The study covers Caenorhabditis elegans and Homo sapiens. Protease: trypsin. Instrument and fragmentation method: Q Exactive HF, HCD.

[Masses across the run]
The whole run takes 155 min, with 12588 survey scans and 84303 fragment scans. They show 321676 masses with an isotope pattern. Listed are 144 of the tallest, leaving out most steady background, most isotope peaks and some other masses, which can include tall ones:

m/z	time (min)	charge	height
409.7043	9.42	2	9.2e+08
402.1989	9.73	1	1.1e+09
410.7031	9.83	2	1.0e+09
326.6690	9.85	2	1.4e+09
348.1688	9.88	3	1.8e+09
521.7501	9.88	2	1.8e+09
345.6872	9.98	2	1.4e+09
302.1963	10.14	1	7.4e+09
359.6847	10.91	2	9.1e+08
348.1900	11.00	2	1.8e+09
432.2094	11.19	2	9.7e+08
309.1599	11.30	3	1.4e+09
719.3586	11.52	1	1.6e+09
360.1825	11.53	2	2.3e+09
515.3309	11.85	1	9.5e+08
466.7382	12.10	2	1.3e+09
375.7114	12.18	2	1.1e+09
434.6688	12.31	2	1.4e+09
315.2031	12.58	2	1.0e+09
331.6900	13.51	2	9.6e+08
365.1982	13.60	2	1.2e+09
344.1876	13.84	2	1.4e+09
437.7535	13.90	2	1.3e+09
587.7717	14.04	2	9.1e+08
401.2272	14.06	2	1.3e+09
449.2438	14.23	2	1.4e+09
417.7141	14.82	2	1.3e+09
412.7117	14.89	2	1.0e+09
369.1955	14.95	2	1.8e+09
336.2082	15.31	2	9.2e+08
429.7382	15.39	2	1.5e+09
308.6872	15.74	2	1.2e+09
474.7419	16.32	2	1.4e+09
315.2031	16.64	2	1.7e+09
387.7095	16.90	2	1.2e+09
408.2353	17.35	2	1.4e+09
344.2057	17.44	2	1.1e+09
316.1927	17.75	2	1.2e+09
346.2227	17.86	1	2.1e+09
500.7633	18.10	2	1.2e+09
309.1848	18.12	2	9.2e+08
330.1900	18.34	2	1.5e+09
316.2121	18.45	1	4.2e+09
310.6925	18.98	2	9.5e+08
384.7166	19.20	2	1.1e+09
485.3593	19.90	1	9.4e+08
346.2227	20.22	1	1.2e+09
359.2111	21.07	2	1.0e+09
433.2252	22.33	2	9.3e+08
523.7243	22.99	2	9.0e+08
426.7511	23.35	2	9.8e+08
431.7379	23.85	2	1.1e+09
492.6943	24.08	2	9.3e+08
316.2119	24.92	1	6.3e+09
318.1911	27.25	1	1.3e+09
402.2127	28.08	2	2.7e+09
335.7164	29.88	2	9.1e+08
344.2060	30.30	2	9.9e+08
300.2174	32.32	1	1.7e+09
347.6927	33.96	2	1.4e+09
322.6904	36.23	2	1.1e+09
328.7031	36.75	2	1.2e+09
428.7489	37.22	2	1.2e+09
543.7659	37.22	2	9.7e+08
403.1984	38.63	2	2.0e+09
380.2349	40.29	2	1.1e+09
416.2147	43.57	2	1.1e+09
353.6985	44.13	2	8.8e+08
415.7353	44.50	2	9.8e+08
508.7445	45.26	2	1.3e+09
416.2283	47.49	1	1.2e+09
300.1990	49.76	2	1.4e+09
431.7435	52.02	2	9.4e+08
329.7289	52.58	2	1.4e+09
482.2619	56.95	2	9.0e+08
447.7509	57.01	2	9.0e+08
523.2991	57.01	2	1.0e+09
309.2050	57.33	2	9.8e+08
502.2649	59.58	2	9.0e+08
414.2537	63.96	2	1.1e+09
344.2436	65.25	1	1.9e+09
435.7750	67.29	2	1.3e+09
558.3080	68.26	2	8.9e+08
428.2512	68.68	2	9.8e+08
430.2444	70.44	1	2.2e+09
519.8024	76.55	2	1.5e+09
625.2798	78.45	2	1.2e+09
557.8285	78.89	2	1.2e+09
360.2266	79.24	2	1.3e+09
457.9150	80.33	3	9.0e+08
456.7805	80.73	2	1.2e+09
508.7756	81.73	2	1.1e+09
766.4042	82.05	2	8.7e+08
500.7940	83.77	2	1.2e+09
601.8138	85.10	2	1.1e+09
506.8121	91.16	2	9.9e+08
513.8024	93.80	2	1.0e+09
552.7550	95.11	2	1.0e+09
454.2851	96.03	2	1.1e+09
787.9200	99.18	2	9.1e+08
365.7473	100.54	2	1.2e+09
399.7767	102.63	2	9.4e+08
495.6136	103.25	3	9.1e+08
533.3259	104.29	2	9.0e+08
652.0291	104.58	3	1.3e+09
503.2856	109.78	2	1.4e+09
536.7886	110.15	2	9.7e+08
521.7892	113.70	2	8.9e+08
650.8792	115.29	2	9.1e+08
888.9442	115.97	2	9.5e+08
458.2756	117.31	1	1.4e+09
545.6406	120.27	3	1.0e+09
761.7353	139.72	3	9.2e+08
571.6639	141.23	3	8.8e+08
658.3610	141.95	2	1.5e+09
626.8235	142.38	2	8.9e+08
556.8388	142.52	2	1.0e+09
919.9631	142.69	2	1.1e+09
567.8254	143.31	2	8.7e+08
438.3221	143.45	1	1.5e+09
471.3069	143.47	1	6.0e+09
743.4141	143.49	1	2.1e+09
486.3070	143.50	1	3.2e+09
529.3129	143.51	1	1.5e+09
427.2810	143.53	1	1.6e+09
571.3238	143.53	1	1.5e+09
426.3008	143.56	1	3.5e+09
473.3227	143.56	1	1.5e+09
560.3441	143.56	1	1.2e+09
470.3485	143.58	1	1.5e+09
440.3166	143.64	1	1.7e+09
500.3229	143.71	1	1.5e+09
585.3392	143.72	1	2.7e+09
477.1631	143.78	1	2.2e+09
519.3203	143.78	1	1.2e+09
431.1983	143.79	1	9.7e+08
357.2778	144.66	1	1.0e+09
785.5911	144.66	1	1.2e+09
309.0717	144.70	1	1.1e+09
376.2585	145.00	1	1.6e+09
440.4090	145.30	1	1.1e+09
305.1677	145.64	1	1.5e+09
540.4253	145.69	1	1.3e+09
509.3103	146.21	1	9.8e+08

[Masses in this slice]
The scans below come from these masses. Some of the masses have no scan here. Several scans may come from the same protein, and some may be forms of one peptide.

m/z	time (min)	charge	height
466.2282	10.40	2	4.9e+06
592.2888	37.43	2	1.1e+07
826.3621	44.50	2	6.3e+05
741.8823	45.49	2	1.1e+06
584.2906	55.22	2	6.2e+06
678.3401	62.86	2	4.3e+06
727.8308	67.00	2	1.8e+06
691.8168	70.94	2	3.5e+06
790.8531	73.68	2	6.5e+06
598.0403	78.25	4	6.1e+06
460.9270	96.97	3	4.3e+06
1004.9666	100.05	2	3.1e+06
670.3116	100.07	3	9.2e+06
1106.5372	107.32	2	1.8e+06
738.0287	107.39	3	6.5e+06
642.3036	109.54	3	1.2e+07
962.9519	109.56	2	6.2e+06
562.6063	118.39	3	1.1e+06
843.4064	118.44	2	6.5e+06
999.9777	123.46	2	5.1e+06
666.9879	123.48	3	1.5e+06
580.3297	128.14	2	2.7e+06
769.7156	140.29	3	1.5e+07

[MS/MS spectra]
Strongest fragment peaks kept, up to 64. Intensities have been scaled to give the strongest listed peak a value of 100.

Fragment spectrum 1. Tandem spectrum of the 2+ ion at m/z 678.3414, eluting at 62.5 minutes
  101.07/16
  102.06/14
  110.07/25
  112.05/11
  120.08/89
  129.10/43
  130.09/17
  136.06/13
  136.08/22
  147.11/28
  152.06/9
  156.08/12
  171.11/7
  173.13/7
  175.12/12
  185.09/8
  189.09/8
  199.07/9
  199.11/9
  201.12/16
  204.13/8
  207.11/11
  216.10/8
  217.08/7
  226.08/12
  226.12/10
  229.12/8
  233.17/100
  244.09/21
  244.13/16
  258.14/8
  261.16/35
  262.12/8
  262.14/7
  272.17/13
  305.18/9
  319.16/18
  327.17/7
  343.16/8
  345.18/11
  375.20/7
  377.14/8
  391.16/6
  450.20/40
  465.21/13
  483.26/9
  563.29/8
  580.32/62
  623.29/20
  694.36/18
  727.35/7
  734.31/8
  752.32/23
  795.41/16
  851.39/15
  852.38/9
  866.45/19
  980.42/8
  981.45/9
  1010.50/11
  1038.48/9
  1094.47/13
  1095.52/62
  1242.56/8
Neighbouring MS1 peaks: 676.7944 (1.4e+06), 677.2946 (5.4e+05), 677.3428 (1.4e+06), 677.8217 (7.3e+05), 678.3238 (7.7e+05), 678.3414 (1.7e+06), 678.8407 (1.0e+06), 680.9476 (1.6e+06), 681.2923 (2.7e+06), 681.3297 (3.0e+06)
Assigned peaks:
ion	m/z
a(2)	233.17
imm F	120.08
y(5)	580.32
y(11)	1095.52
b(2)	261.16
internal GDA	244.09
y(8)	866.45
y(6)	694.36
y(7)	795.41
y(2)	272.17
y(1)	175.12
y(4)	483.26
y(10)	1038.48
y(12)	1242.56
internal TN	216.10
y(5)-17	563.29
internal FGGD	377.14
internal FGG	262.12
b(4)	375.20
Proposed peptide: IFGGDATNPPNPR
Estimated confidence: high
Other contenders: none found
Apparently also in the isolation window: LFNEVEGTC[+57.0215]TGK/2 at m/z 677.82, with y(1) 147.11, y(2) 204.13, y(3) 305.18, y(4) 465.21, y(7) 752.32, y(8) 851.39, y(10) 1094.47

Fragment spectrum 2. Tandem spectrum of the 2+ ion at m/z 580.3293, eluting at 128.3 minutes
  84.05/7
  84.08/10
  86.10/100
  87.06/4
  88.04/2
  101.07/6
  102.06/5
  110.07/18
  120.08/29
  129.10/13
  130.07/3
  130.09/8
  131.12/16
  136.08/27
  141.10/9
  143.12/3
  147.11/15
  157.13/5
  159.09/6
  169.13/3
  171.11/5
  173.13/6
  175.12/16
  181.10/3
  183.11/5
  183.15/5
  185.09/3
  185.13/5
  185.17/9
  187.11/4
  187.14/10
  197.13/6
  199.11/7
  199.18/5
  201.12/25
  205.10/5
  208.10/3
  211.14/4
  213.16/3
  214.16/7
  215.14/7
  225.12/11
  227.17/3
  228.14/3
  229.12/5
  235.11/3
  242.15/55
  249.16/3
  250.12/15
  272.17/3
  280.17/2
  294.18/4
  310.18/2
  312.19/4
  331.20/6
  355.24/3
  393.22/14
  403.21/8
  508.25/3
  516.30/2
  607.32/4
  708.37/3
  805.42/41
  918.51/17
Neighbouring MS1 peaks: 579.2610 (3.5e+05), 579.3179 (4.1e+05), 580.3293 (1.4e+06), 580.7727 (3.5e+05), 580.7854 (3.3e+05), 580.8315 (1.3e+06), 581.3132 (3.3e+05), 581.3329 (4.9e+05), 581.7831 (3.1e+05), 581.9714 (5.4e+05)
Assigned peaks:
ion	m/z
imm L/I	86.10
b(2)	242.15
y(7)	805.42
imm F	120.08
internal TV	201.12
y(8)	918.51
y(1)	175.12
y(3)	393.22
b(2)-17	225.12
y(7)^2	403.21
imm Q-17	84.05
internal PT	199.11
a(2)	214.16
internal TV-28	173.13
imm Q	101.07
internal PT-28	171.11
internal TV-18	183.11
internal LP-28	183.15
internal LPT-18	294.18
internal LP	211.14
y(5)	607.32
internal LPT	312.19
y(6)	708.37
b(3)	355.24
internal PT-18	181.10
y(4)	508.25
imm D	88.04
Proposed peptide: IQLPTVDAFR
Estimated confidence: high
Other contenders: none found

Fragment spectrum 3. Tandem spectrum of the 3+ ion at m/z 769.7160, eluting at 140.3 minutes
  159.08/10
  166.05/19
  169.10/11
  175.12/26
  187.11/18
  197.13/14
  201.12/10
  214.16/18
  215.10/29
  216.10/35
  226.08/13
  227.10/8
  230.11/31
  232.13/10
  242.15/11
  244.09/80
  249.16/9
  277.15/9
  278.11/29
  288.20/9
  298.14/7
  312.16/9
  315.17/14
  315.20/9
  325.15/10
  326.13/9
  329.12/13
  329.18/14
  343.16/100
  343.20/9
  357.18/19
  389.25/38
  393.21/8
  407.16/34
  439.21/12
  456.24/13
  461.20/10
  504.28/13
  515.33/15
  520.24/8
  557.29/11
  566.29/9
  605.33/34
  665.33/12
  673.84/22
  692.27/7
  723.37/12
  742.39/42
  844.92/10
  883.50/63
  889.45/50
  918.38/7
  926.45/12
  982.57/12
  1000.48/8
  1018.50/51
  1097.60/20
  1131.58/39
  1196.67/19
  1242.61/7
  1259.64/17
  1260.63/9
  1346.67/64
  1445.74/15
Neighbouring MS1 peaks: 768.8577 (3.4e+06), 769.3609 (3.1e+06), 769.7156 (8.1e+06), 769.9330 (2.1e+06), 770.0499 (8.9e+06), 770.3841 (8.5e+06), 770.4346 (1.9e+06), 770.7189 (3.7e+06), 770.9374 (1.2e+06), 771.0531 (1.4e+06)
Assigned peaks:
ion	m/z
b(3)	343.16
internal DQ	244.09
y(11)	1346.67
y(8)	1018.50
y(7)	889.45
y(6)	742.39
y(9)	1131.58
y(3)	389.25
internal SQ	216.10
internal YNE	407.16
y(5)	605.33
b(2)	215.10
internal YN	278.11
y(1)	175.12
y(11)^2	673.84
internal DQL	357.18
a(2)	187.11
internal QL-28	214.16
y(10)	1259.64
y(12)	1445.74
a(3)	315.17
internal SQL	329.18
y(4)	504.28
b(4)	456.24
y(12)^2	723.37
y(11)-17^2	665.33
y(15)^2	926.45
y(9)-18^2	557.29
internal QL	242.15
y(14)^2	844.92
b(3)-18	325.15
internal LY	277.15
y(2)	288.20
y(9)^2	566.29
internal LY-28	249.16
b(3)-17	326.13
internal DQLY	520.24
y(8)-18	1000.48
y(10)-17	1242.61
Proposed peptide: VDQLYNEVSQLEFHTDTLR
Estimated confidence: high
Other contenders: none found
Apparently also in the isolation window: TGAIVDVPVGDGLLGR/2 at m/z 769.93, with b(2) 159.08, b(3) 230.11, b(4) 343.20, y(5) 515.33, y(9) 883.50, y(10) 982.57, y(11) 1097.60, y(12) 1196.67

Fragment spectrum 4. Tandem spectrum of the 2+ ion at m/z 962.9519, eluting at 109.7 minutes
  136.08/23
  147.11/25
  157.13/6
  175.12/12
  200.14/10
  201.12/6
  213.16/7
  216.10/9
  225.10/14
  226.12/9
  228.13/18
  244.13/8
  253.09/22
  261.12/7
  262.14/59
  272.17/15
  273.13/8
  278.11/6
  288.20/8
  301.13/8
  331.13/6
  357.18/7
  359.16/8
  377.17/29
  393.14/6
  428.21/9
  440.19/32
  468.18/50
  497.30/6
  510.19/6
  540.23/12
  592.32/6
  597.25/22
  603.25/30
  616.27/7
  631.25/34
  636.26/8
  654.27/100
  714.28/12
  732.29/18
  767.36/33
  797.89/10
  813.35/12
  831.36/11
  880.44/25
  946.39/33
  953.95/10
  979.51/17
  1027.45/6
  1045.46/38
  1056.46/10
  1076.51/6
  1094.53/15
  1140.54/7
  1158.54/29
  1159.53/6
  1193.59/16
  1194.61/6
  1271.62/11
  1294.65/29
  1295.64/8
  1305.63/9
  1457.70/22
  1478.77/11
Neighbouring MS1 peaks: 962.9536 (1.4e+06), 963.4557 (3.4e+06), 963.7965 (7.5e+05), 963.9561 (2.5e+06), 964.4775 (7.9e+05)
Assigned peaks:
ion	m/z
y(6)	654.27
y(2)	262.14
b(4)	468.18
b(9)	1045.46
b(5)	631.25
b(8)	946.39
y(7)	767.36
a(4)	440.19
a(5)	603.25
y(12)	1294.65
y(3)	377.17
b(10)	1158.54
y(1)	147.11
y(8)	880.44
imm Y	136.08
internal DH	253.09
y(5)	597.25
b(6)	732.29
internal IGG	228.13
y(9)	979.51
y(11)	1193.59
y(10)	1094.53
internal DH-28	225.10
b(7)-18	813.35
b(6)-18	714.28
y(4)	540.23
b(7)	831.36
b(11)	1271.62
parent-18^2	953.95
y(14)^2	797.89
b(2)	216.10
y(6)-18	636.26
y(2)-18	244.13
internal HY-28	273.13
internal HY	301.13
y(3)-18	359.16
internal VL	213.16
b(10)-18	1140.54
b(9)-18	1027.45
internal GGYD	393.14
internal TV	201.12
b(3)	331.13
internal GGY	278.11
Proposed peptide: SQDHYTVDVLIGGYDDK
Estimated confidence: high
Other contenders: none found

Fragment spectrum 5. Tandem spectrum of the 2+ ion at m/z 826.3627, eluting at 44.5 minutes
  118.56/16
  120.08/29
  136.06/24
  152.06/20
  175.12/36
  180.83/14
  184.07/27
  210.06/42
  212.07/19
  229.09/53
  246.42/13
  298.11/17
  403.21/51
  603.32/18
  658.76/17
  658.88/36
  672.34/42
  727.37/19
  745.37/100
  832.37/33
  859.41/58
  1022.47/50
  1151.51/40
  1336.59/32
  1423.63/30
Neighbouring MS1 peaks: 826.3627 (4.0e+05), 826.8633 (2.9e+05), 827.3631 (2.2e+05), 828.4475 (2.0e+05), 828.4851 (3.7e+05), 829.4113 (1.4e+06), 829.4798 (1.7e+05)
Assigned peaks:
ion	m/z
y(7)	745.37
y(8)	859.41
b(2)	229.09
y(3)	403.21
y(9)	1022.47
y(10)	1151.51
y(1)	175.12
y(12)	1336.59
y(13)	1423.63
b(2)-17	212.07
Proposed peptide: NNSGQEYNPSSAPMR
Estimated confidence: high
Other contenders: none found

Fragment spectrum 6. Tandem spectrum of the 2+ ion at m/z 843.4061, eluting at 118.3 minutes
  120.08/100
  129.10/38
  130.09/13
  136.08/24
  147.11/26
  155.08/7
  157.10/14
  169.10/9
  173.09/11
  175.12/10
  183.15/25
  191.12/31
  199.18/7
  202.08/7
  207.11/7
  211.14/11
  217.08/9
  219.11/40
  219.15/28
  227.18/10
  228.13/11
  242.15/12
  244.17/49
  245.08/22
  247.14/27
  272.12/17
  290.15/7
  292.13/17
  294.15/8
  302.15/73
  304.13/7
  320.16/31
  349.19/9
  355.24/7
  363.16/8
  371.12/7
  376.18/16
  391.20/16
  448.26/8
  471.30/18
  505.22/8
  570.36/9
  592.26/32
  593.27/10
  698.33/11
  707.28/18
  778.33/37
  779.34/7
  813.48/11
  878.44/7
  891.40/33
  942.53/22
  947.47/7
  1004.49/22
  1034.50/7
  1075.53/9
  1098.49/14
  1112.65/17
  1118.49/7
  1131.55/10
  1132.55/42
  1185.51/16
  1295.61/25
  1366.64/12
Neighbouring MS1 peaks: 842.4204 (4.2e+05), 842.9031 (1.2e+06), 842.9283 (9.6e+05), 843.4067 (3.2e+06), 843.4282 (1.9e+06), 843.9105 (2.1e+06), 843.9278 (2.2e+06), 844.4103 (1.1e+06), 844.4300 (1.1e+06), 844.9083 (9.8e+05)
Assigned peaks:
ion	m/z
imm F	120.08
b(3)-18	302.15
y(11)	1132.55
internal FA	219.11
y(1)-18	129.10
y(7)	778.33
y(8)	891.40
y(5)	592.26
internal FA-28	191.12
b(3)	320.16
y(1)	147.11
y(12)	1295.61
imm Y	136.08
y(9)	1004.49
y(6)	707.28
internal AYG	292.13
y(3)	376.18
b(4)	391.20
y(1)-17	130.09
y(13)	1366.64
internal GAI	242.15
b(2)	173.09
b(6)-18	593.27
internal IL	227.18
internal SE	217.08
y(10)	1075.53
internal AYGA	363.16
y(4)	505.22
internal IL-28	199.18
internal GAIL	355.24
b(2)-18	155.08
Proposed peptide: ATFAYGAILADSENDK
Estimated confidence: high
Other contenders: none found

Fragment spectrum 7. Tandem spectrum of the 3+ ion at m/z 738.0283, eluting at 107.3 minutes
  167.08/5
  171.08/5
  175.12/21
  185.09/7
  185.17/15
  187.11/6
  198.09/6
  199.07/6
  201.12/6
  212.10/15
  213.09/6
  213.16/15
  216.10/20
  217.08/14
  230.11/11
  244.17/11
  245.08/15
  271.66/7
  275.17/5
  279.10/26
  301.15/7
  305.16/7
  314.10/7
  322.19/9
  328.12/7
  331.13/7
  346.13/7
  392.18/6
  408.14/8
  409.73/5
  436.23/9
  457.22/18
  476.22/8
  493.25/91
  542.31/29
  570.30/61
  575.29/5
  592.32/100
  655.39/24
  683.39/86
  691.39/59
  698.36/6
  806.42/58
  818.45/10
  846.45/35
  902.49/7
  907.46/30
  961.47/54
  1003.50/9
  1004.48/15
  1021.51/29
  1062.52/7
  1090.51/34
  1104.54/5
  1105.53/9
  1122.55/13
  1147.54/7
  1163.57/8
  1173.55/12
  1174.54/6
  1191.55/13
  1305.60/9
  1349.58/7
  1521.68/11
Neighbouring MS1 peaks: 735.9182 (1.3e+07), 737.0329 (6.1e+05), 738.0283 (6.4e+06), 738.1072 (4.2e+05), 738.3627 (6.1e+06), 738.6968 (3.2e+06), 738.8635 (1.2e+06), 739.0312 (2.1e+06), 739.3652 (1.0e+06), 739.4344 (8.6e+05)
Assigned peaks:
ion	m/z
y(5)	592.32
y(4)	493.25
b(6)	683.39
b(5)	570.30
y(6)	691.39
y(7)	806.42
b(8)	961.47
b(7)	846.45
b(9)	1090.51
y(8)	907.46
a(5)	542.31
y(9)	1021.51
internal YD	279.10
a(6)	655.39
y(1)	175.12
internal TN	216.10
b(4)	457.22
y(9)-17	1004.48
internal DE	245.08
internal TD	217.08
y(10)	1122.55
b(10)-18	1173.55
b(13)	1521.68
a(7)	818.45
y(3)	436.23
y(2)	322.19
b(11)	1305.60
y(9)-18	1003.50
y(10)-17	1105.53
internal YDE	408.14
y(4)-17	476.22
a(9)	1062.52
internal DET-18	328.12
y(2)-17	305.16
internal DET	346.13
internal NTD	331.13
b(10)-17	1174.54
internal IYD	392.18
internal TD-18	199.07
internal TN-18	198.09
y(10)-18	1104.54
y(5)-17	575.29
Proposed peptide: GRENIIYDETNTDVVGNFR
Estimated confidence: high
Other contenders: none found

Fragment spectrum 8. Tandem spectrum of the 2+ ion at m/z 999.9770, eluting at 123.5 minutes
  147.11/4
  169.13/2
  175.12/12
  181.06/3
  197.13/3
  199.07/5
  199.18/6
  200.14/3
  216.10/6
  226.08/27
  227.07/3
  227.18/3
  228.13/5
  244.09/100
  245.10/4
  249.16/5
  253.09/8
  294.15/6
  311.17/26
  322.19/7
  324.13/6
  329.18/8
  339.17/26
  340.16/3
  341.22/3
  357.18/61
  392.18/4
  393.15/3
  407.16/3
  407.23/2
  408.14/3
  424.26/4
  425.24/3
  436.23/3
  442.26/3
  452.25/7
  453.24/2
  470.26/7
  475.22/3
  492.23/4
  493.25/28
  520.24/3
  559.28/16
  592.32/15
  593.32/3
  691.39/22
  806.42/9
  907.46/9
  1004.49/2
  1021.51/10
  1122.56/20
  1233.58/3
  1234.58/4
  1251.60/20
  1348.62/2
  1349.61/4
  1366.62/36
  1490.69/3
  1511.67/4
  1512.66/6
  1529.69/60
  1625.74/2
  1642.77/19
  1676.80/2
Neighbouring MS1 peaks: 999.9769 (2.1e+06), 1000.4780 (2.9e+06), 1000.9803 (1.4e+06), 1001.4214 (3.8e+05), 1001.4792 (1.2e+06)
Against scan 7, the neutral mass is about 213.12 Da lighter. Recurring here: scan 7's y(3), y(4), y(5), y(6), y(7), y(8), y(9) and y(10). Moved by the same mass: that scan's b(4) to 244.09 (b(2) here), b(5) to 357.18 (b(3) here), b(6) to 470.26 (b(4) here).
Assigned peaks:
ion	m/z
b(2)	244.09
b(3)	357.18
y(13)	1529.69
y(12)	1366.62
y(4)	493.25
b(2)-18	226.08
b(3)-18	339.17
y(6)	691.39
y(10)	1122.56
y(11)	1251.60
y(14)	1642.77
y(5)	592.32
y(1)	175.12
y(9)	1021.51
y(7)	806.42
y(8)	907.46
a(3)	329.18
b(4)-18	452.25
b(4)	470.26
y(2)	322.19
internal II-28	199.18
y(13)-17	1512.66
a(2)	216.10
internal NI	228.13
y(12)-17	1349.61
y(11)-17	1234.58
internal IYD	392.18
y(13)-18	1511.67
internal NI-28	200.14
y(11)-18	1233.58
internal NII	341.22
internal II	227.18
internal YDE	408.14
b(2)-17	227.07
y(3)	436.23
a(4)	442.26
y(9)-17	1004.49
y(14)-17	1625.74
y(12)-18	1348.62
Proposed peptide: ENIIYDETNTDVVGNFR
Estimated confidence: high
Other contenders: none found

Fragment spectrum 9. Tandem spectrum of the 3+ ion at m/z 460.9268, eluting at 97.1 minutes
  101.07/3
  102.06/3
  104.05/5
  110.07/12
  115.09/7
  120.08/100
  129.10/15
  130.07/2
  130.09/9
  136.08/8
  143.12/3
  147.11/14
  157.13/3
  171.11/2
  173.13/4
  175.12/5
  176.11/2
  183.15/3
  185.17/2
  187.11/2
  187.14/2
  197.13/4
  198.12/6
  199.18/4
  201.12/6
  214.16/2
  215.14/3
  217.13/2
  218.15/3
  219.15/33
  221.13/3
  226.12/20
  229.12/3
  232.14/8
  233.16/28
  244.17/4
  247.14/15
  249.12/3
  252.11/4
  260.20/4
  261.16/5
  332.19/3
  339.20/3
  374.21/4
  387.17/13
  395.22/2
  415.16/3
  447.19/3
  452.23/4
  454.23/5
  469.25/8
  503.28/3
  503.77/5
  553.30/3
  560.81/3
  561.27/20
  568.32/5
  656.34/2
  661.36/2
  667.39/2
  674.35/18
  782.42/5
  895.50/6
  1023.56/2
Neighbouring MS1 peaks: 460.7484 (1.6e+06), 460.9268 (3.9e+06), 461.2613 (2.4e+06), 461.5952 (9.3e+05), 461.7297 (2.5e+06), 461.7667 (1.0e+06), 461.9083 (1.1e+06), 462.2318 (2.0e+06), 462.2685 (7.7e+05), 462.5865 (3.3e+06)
Assigned peaks:
ion	m/z
imm F	120.08
a(2)	233.16
internal PQ	226.12
y(1)-18	129.10
y(1)	147.11
imm H	110.07
y(1)-17	130.09
y(4)	469.25
y(2)-17	201.12
y(8)	895.50
internal PQ-28	198.12
b(2)	261.16
internal PQLD	454.23
y(7)	782.42
y(5)	568.32
y(9)-17^2	503.77
y(10)^3	374.21
internal HN	252.11
y(3)	332.19
internal LPQ	339.20
y(9)-18^2	503.28
internal LD	229.12
internal PQLDV	553.30
imm Q	101.07
y(10)^2	560.81
y(2)	218.15
y(6)	667.39
y(9)	1023.56
Proposed peptide: FLPQLDVVHNAK
Estimated confidence: high
Other contenders: none found

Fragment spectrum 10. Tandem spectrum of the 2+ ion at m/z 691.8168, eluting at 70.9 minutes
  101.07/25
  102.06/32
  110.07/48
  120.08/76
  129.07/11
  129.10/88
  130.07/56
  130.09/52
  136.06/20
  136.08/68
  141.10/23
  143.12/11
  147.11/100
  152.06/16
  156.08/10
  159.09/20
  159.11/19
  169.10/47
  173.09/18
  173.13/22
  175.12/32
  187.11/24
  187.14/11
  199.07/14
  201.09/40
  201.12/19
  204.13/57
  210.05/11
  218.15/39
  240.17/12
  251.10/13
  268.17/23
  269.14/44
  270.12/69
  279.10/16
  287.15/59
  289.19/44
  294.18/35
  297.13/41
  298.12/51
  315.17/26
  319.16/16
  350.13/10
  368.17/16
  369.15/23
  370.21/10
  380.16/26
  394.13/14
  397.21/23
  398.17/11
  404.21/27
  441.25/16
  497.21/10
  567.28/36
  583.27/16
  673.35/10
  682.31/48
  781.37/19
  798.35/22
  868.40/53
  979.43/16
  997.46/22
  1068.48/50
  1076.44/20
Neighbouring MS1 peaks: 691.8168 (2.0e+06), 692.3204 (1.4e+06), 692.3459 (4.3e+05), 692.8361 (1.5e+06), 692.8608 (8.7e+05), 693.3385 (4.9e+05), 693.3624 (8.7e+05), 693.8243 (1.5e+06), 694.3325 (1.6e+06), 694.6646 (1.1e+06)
Assigned peaks:
ion	m/z
y(1)	147.11
y(1)-18	129.10
imm Y	136.08
a(2)	287.15
y(8)	868.40
y(1)-17	130.09
b(2)-17	298.12
y(10)	1068.48
y(6)	682.31
internal SV-18	169.10
y(3)	289.19
b(2)-18	297.13
internal AE	201.09
y(2)	218.15
y(5)	567.28
imm E	102.06
y(4)	404.21
a(1)	101.07
internal SV	187.11
b(3)-17	369.15
y(9)	997.46
b(7)-18	798.35
b(9)-18	1076.44
imm W	159.09
y(2)-17	201.12
internal SV-28	159.11
y(7)	781.37
internal AE-28	173.09
b(3)-18	368.17
internal DY	279.10
internal DYD	394.13
internal DY-28	251.10
internal YDA	350.13
b(4)-18	497.21
Proposed peptide: QWAESVDYDAAK
Estimated confidence: high
Other contenders: none found

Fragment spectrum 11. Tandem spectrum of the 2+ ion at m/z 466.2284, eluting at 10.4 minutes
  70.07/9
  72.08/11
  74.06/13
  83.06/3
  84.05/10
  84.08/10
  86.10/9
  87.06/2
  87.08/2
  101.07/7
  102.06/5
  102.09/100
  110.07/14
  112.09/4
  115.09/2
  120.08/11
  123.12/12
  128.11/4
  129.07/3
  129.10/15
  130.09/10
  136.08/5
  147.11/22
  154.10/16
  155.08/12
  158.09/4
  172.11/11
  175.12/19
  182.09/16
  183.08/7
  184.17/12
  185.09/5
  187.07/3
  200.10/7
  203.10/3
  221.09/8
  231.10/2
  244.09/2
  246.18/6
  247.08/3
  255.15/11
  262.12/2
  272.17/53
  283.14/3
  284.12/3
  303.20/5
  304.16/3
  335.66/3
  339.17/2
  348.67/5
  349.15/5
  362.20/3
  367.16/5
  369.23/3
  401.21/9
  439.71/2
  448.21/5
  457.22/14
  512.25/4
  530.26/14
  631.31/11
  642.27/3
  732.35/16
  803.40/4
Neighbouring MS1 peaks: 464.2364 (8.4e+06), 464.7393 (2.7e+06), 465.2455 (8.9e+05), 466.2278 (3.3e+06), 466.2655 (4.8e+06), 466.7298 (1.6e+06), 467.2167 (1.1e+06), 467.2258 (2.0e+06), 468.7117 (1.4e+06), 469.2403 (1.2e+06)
Assigned peaks:
ion	m/z
y(2)	272.17
y(1)	175.12
y(6)	732.35
b(2)-18	182.09
parent-18^2	457.22
y(4)	530.26
imm T	74.06
a(2)	172.11
y(5)	631.31
y(2)-17	255.15
imm E-18	84.05
imm P	70.07
y(3)	401.21
b(2)	200.10
a(1)	101.07
b(2)-17	183.08
imm E	102.06
y(1)-17	158.09
y(4)-18	512.25
y(7)	803.40
imm R-17	112.09
b(3)-18	283.14
b(3)-17	284.12
b(6)-18	642.27
Proposed peptide: QATTEEPR
Estimated confidence: high
Other contenders: none found

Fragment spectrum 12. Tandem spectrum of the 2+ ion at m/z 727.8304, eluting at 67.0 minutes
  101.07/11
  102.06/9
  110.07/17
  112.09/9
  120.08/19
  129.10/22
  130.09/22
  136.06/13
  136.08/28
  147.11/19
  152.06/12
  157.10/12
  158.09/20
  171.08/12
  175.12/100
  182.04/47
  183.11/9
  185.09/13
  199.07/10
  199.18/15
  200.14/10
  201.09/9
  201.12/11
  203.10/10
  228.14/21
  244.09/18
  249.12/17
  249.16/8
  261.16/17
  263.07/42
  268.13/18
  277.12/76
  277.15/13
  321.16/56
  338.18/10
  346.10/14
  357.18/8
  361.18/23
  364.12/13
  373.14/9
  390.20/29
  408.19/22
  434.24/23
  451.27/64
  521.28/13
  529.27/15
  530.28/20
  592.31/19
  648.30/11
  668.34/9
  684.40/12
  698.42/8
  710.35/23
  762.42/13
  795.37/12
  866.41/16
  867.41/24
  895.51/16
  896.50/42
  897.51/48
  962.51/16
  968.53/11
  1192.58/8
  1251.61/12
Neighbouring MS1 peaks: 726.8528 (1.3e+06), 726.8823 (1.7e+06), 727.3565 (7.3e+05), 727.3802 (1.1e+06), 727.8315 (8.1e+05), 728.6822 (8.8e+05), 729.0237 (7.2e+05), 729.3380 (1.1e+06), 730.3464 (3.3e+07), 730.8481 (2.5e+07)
Assigned peaks:
ion	m/z
b(2)	263.07
y(1)-18	129.10
y(1)-17	130.09
y(3)	408.19
y(5)	592.31
y(1)	147.11
y(2)	261.16
y(9)	962.51
b(3)-18	346.10
y(7)	762.42
b(3)	364.12
y(4)	521.28
b(2)-64	199.07
imm E	102.06
y(7)-64	698.42
Proposed peptide: DM[+15.9949]TEAEGLALM[+15.9949]NK
Estimated confidence: high
Other contenders: none found

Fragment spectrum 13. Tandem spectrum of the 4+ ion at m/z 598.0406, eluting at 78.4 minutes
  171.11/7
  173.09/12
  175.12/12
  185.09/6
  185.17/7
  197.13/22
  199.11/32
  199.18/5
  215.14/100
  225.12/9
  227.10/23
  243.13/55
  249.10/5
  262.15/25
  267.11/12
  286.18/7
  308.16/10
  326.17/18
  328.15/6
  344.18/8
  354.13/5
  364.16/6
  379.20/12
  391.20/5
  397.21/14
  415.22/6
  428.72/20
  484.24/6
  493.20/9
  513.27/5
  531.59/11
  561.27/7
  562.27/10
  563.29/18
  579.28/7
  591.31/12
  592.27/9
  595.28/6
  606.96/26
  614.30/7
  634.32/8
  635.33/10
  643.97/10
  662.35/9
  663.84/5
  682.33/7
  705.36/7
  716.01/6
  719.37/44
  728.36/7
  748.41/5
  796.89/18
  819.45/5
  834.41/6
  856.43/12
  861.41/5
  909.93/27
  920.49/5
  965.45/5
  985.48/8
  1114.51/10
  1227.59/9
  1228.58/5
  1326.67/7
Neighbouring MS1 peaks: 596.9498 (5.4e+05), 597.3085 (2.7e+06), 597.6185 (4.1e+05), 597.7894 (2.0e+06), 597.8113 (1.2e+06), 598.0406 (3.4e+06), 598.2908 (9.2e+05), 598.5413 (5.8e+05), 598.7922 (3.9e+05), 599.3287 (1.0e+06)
Assigned peaks:
ion	m/z
a(2)	215.14
b(2)	243.13
y(7)	719.37
internal TP	199.11
y(16)^2	909.93
y(16)^3	606.96
y(2)	262.15
internal PE	227.10
y(8)^2	428.72
b(3)-18	326.17
y(14)^2	796.89
internal EH	267.11
y(8)	856.43
y(1)	175.12
y(5)	591.31
y(14)^3	531.59
y(10)	1114.51
b(2)-18	225.12
y(11)	1227.59
internal PEHEV	592.27
internal EPEH	493.20
y(6)	662.35
b(3)	344.18
y(9)	985.48
y(13)^2	728.36
internal TP-28	171.11
internal PEHEVI	705.36
y(12)	1326.67
y(18)^3	682.33
y(11)^2	614.30
internal PEH	364.16
y(19)^3	716.01
internal ETP	328.15
y(9)-18^2	484.24
y(15)^2	861.41
y(17)-18^2	965.45
internal EH-18	249.10
y(12)^2	663.84
y(3)	391.20
Proposed peptide: IETPEPEHEVIEEHGASLESR via the M+1 peak
Estimated confidence: high
Other contenders: none found

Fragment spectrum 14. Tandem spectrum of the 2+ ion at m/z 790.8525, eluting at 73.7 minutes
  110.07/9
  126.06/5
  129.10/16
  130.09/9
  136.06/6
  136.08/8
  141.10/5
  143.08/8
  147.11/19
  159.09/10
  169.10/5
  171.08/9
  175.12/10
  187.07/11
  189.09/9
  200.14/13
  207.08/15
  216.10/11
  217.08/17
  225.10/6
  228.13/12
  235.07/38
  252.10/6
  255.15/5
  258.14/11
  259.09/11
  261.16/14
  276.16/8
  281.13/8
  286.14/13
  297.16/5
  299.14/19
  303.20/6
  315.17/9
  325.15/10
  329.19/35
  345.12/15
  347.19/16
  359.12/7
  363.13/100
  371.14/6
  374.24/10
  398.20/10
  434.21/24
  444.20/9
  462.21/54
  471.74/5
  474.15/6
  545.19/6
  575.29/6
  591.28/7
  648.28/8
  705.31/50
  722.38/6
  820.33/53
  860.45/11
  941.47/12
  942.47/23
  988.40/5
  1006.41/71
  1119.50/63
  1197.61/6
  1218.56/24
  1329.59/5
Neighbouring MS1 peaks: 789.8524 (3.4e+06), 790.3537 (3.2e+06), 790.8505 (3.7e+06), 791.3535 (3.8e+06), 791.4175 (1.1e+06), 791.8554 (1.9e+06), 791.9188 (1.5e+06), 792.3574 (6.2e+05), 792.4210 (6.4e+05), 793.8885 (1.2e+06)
Assigned peaks:
ion	m/z
b(3)	363.13
y(9)	1006.41
b(4)	462.21
y(8)	820.33
y(7)	705.31
b(2)	235.07
a(4)	434.21
y(11)	1218.56
y(1)	147.11
b(3)-64	299.14
y(1)-18	129.10
y(3)	347.19
b(3)-18	345.12
a(2)	207.08
internal QV-28	200.14
internal QV	228.13
internal GE	187.07
internal SQ	216.10
y(2)-18	258.14
imm W	159.09
b(4)-64	398.20
b(4)-18	444.20
b(2)-64	171.08
internal SQV	315.17
y(1)-17	130.09
y(2)	276.16
y(6)	648.28
internal DGGE	359.12
b(5)	575.29
y(9)-18	988.40
internal SQV-18	297.16
y(12)-17	1329.59
Proposed peptide: M[+15.9949]SQVLWDGGEDAEK
Estimated confidence: high
Other contenders: none found

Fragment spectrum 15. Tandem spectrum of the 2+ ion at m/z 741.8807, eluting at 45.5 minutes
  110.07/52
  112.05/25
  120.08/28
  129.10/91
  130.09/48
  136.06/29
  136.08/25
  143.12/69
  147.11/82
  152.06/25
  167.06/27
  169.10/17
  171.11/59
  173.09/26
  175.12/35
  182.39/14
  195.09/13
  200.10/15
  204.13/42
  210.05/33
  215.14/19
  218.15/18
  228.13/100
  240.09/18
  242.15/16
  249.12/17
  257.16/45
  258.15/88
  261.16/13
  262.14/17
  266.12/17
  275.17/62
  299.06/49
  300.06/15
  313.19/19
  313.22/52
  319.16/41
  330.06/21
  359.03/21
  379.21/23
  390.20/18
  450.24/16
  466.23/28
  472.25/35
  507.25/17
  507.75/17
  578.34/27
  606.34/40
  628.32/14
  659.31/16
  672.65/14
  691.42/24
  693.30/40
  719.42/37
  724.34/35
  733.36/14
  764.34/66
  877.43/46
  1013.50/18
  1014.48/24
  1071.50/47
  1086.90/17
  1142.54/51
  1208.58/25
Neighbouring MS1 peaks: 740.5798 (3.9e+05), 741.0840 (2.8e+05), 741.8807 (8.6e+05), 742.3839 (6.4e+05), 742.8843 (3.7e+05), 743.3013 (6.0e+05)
Assigned peaks:
ion	m/z
b(3)	228.13
y(1)-18	129.10
y(2)-17	258.15
y(1)	147.11
a(2)	143.12
y(7)	764.34
y(2)	275.17
b(2)	171.11
imm H	110.07
y(11)	1142.54
y(1)-17	130.09
y(10)	1071.50
y(8)	877.43
y(2)-18	257.16
y(6)	693.30
b(7)	606.34
b(8)	719.42
a(7)	578.34
b(13)	1208.58
y(9)	1014.48
a(8)	691.42
internal IAGH	379.21
internal AGIA	313.19
y(3)	390.20
y(9)^2	507.75
internal AGH	266.12
internal AGI	242.15
parent-17^2	733.36
y(12)^2	628.32
internal GH	195.09
Proposed peptide: VAGIAGHIASTDDQK
Estimated confidence: high
Other contenders: none found

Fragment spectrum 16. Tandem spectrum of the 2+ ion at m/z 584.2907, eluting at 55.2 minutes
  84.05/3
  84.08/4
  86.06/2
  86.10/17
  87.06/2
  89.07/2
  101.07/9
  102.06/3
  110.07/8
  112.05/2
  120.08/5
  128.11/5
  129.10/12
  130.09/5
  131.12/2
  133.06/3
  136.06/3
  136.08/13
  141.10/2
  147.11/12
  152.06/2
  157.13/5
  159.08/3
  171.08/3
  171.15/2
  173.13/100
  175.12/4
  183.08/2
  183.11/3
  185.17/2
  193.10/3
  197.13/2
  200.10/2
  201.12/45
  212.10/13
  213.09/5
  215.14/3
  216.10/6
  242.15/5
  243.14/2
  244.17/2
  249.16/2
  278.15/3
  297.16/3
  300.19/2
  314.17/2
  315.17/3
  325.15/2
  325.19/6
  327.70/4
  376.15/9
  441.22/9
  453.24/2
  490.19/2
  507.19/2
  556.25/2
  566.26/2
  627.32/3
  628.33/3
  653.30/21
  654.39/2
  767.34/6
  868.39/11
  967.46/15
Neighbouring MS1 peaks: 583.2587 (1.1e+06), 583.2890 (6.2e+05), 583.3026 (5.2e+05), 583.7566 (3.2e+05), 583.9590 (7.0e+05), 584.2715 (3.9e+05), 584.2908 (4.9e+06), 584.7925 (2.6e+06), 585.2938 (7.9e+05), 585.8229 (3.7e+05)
Assigned peaks:
ion	m/z
a(2)	173.13
b(2)	201.12
y(5)	653.30
y(8)	967.46
internal NP	212.10
imm Y	136.08
y(1)	147.11
y(1)-18	129.10
y(7)	868.39
internal PDY	376.15
y(3)	441.22
y(6)	767.34
internal TN	216.10
y(1)-17	130.09
internal PD	213.09
imm K-17	84.08
internal VTN	315.17
b(2)-18	183.11
y(2)	278.15
internal VTN-18	297.16
imm N	87.06
internal NPDY	490.19
b(3)	300.19
internal PDYM	507.19
y(4)	556.25
Proposed peptide: TVVTNPDYMK
Estimated confidence: high
Other contenders: none found

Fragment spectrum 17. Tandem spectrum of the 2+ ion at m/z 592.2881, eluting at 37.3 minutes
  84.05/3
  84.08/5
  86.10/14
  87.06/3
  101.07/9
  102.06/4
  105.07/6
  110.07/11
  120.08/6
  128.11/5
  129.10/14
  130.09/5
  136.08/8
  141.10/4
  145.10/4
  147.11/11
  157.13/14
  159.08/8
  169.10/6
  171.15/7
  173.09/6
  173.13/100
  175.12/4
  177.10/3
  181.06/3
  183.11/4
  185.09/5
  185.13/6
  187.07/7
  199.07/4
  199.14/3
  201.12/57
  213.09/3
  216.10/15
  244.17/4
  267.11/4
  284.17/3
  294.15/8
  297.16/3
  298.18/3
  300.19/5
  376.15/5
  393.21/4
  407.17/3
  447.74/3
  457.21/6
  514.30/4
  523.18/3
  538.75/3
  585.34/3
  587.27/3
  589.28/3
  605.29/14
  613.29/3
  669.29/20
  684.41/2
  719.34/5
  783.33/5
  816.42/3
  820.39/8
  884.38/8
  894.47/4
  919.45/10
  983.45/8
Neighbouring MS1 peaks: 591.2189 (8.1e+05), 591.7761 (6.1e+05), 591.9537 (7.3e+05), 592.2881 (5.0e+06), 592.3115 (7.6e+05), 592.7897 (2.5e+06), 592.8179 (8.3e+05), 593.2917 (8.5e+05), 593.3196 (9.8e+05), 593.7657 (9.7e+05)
Relative to scan 16, this peptide measures about 15.99 Da heavier. Shared peaks include that scan's b(2), b(3) and y(1). Shifted by that mass: scan 16's y(2) to 294.15, y(3) to 457.21, y(5) to 669.29, y(6) to 783.33, y(7) to 884.38.
Assigned peaks:
ion	m/z
a(2)	173.13
b(2)	201.12
y(5)	669.29
internal TN	216.10
y(5)-64	605.29
y(1)-18	129.10
y(1)	147.11
y(8)-64	919.45
y(8)	983.45
imm Y	136.08
y(7)	884.38
y(7)-64	820.39
y(2)	294.15
internal VV-28	171.15
y(3)	457.21
y(1)-17	130.09
internal PD-28	185.09
imm K-17	84.08
b(3)	300.19
y(6)-64	719.34
y(6)	783.33
internal PDY	376.15
y(3)-64	393.21
b(2)-18	183.11
internal VV	199.14
internal PDYM[+15.9949]	523.18
internal PD	213.09
imm N	87.06
Proposed peptide: TVVTNPDYM[+15.9949]K
Estimated confidence: high
Other contenders: none found

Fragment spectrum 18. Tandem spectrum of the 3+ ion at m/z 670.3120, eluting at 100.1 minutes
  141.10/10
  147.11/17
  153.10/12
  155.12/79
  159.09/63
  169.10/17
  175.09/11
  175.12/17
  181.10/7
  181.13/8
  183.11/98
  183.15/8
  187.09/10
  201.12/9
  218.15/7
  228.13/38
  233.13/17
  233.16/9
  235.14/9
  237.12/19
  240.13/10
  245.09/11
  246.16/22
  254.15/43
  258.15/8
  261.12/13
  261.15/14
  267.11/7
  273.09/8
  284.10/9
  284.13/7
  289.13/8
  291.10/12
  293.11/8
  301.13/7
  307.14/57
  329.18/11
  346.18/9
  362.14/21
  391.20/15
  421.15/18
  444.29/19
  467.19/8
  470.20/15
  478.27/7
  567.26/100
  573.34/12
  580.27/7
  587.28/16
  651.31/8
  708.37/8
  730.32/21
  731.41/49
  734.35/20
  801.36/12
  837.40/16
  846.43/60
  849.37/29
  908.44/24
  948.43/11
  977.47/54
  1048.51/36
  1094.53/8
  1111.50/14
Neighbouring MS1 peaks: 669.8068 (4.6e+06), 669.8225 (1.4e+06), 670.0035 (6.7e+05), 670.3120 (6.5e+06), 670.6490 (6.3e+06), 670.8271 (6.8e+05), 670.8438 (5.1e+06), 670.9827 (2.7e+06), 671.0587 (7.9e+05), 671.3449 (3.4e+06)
Assigned peaks:
ion	m/z
y(4)	567.26
imm W	159.09
y(2)	307.14
b(9)	908.44
y(5)	730.32
internal PYC[+57.0215]	421.15
y(1)	147.11
b(8)	837.40
y(3)	470.20
y(6)	801.36
b(4)	329.18
b(3)-18	240.13
b(10)	1094.53
y(2)-18	289.13
b(7)	708.37
internal HEEA	467.19
b(3)	258.15
y(4)^2	284.13
Proposed peptide: GSLAIHEEAWNAYPYC[+57.0215]K
Estimated confidence: high
Other contenders: none found
Apparently also in the isolation window: LNYVDFPEDAR/2 at m/z 669.82, with y(1) 175.12, b(2) 228.13, y(2) 246.16, b(3) 391.20, y(5) 587.28, y(6) 734.35, y(7) 849.37, y(9) 1111.50

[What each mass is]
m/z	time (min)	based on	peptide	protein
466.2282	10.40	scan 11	QATTEEPR	fat-1
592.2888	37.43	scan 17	TVVTNPDYM[+15.9949]K	Phosphatidylinositol transfer protein N-terminal domain-containing protein (Q965T2)
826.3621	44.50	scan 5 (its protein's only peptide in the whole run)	NNSGQEYNPSSAPMR	C05D9.7 (rests on one peptide)
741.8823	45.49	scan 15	VAGIAGHIASTDDQK	dhrs-4
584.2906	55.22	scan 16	TVVTNPDYMK	Phosphatidylinositol transfer protein N-terminal domain-containing protein (Q965T2)
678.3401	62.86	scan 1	IFGGDATNPPNPR	uba-2
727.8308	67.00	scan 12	DM[+15.9949]TEAEGLALM[+15.9949]NK	pbs-4
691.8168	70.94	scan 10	QWAESVDYDAAK	uba-2
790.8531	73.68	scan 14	M[+15.9949]SQVLWDGGEDAEK	dhrs-4
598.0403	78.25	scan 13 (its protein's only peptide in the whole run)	IETPEPEHEVIEEHGASLESR via the M+1 peak	rbd-1 (rests on one peptide)
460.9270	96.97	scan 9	FLPQLDVVHNAK	WSN domain-containing protein (O01777)
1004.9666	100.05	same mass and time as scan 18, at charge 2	GSLAIHEEAWNAYPYC[+57.0215]K	Phosphatidylinositol transfer protein N-terminal domain-containing protein (Q965T2)
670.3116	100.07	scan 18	GSLAIHEEAWNAYPYC[+57.0215]K	Phosphatidylinositol transfer protein N-terminal domain-containing protein (Q965T2)
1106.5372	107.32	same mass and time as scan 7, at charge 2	GRENIIYDETNTDVVGNFR	ttr-50
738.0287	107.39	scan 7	GRENIIYDETNTDVVGNFR	ttr-50
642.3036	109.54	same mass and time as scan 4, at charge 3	SQDHYTVDVLIGGYDDK	pbs-4
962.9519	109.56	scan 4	SQDHYTVDVLIGGYDDK	pbs-4
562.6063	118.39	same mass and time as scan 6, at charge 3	ATFAYGAILADSENDK	pbs-4
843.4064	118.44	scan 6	ATFAYGAILADSENDK	pbs-4
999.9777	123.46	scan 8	ENIIYDETNTDVVGNFR	ttr-50
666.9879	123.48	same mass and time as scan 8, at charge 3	ENIIYDETNTDVVGNFR	ttr-50
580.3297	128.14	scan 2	IQLPTVDAFR	fat-1
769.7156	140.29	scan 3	VDQLYNEVSQLEFHTDTLR	pho-5

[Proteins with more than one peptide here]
- Scans 1 and 10: 2 peptides of SUMO-activating enzyme subunit uba-2 (uba-2, Q9NAN1). These scans cover residues 238-249 and 418-430 of its 582 residues.
- Scans 2 and 11: 2 peptides of Omega-3 fatty acid desaturase fat-1 (fat-1, Q9NEQ0). These scans cover residues 43-60 of its 402 residues.
- Scans 4, 6 and 12: 3 peptides of Proteasome subunit beta type-2 (pbs-4, P91477). These scans cover residues 20-35, 95-111 and 153-165 of its 199 residues.
- Scans 7 and 8: 2 peptides of Transthyretin-like family protein (ttr-50, G5EE48). These scans cover residues 79-97 of its 213 residues.
- Scans 14 and 15: 2 peptides of Dehydrogenase/reductase SDR family member 4 (dhrs-4, G5EGA6). These scans cover residues 62-76 and 198-211 of its 260 residues.
- Scans 16, 17 and 18: 2 peptides of Phosphatidylinositol transfer protein N-terminal domain-containing protein (CELE_Y54F10AR.1, Q965T2). These scans cover residues 84-110 of its 270 residues.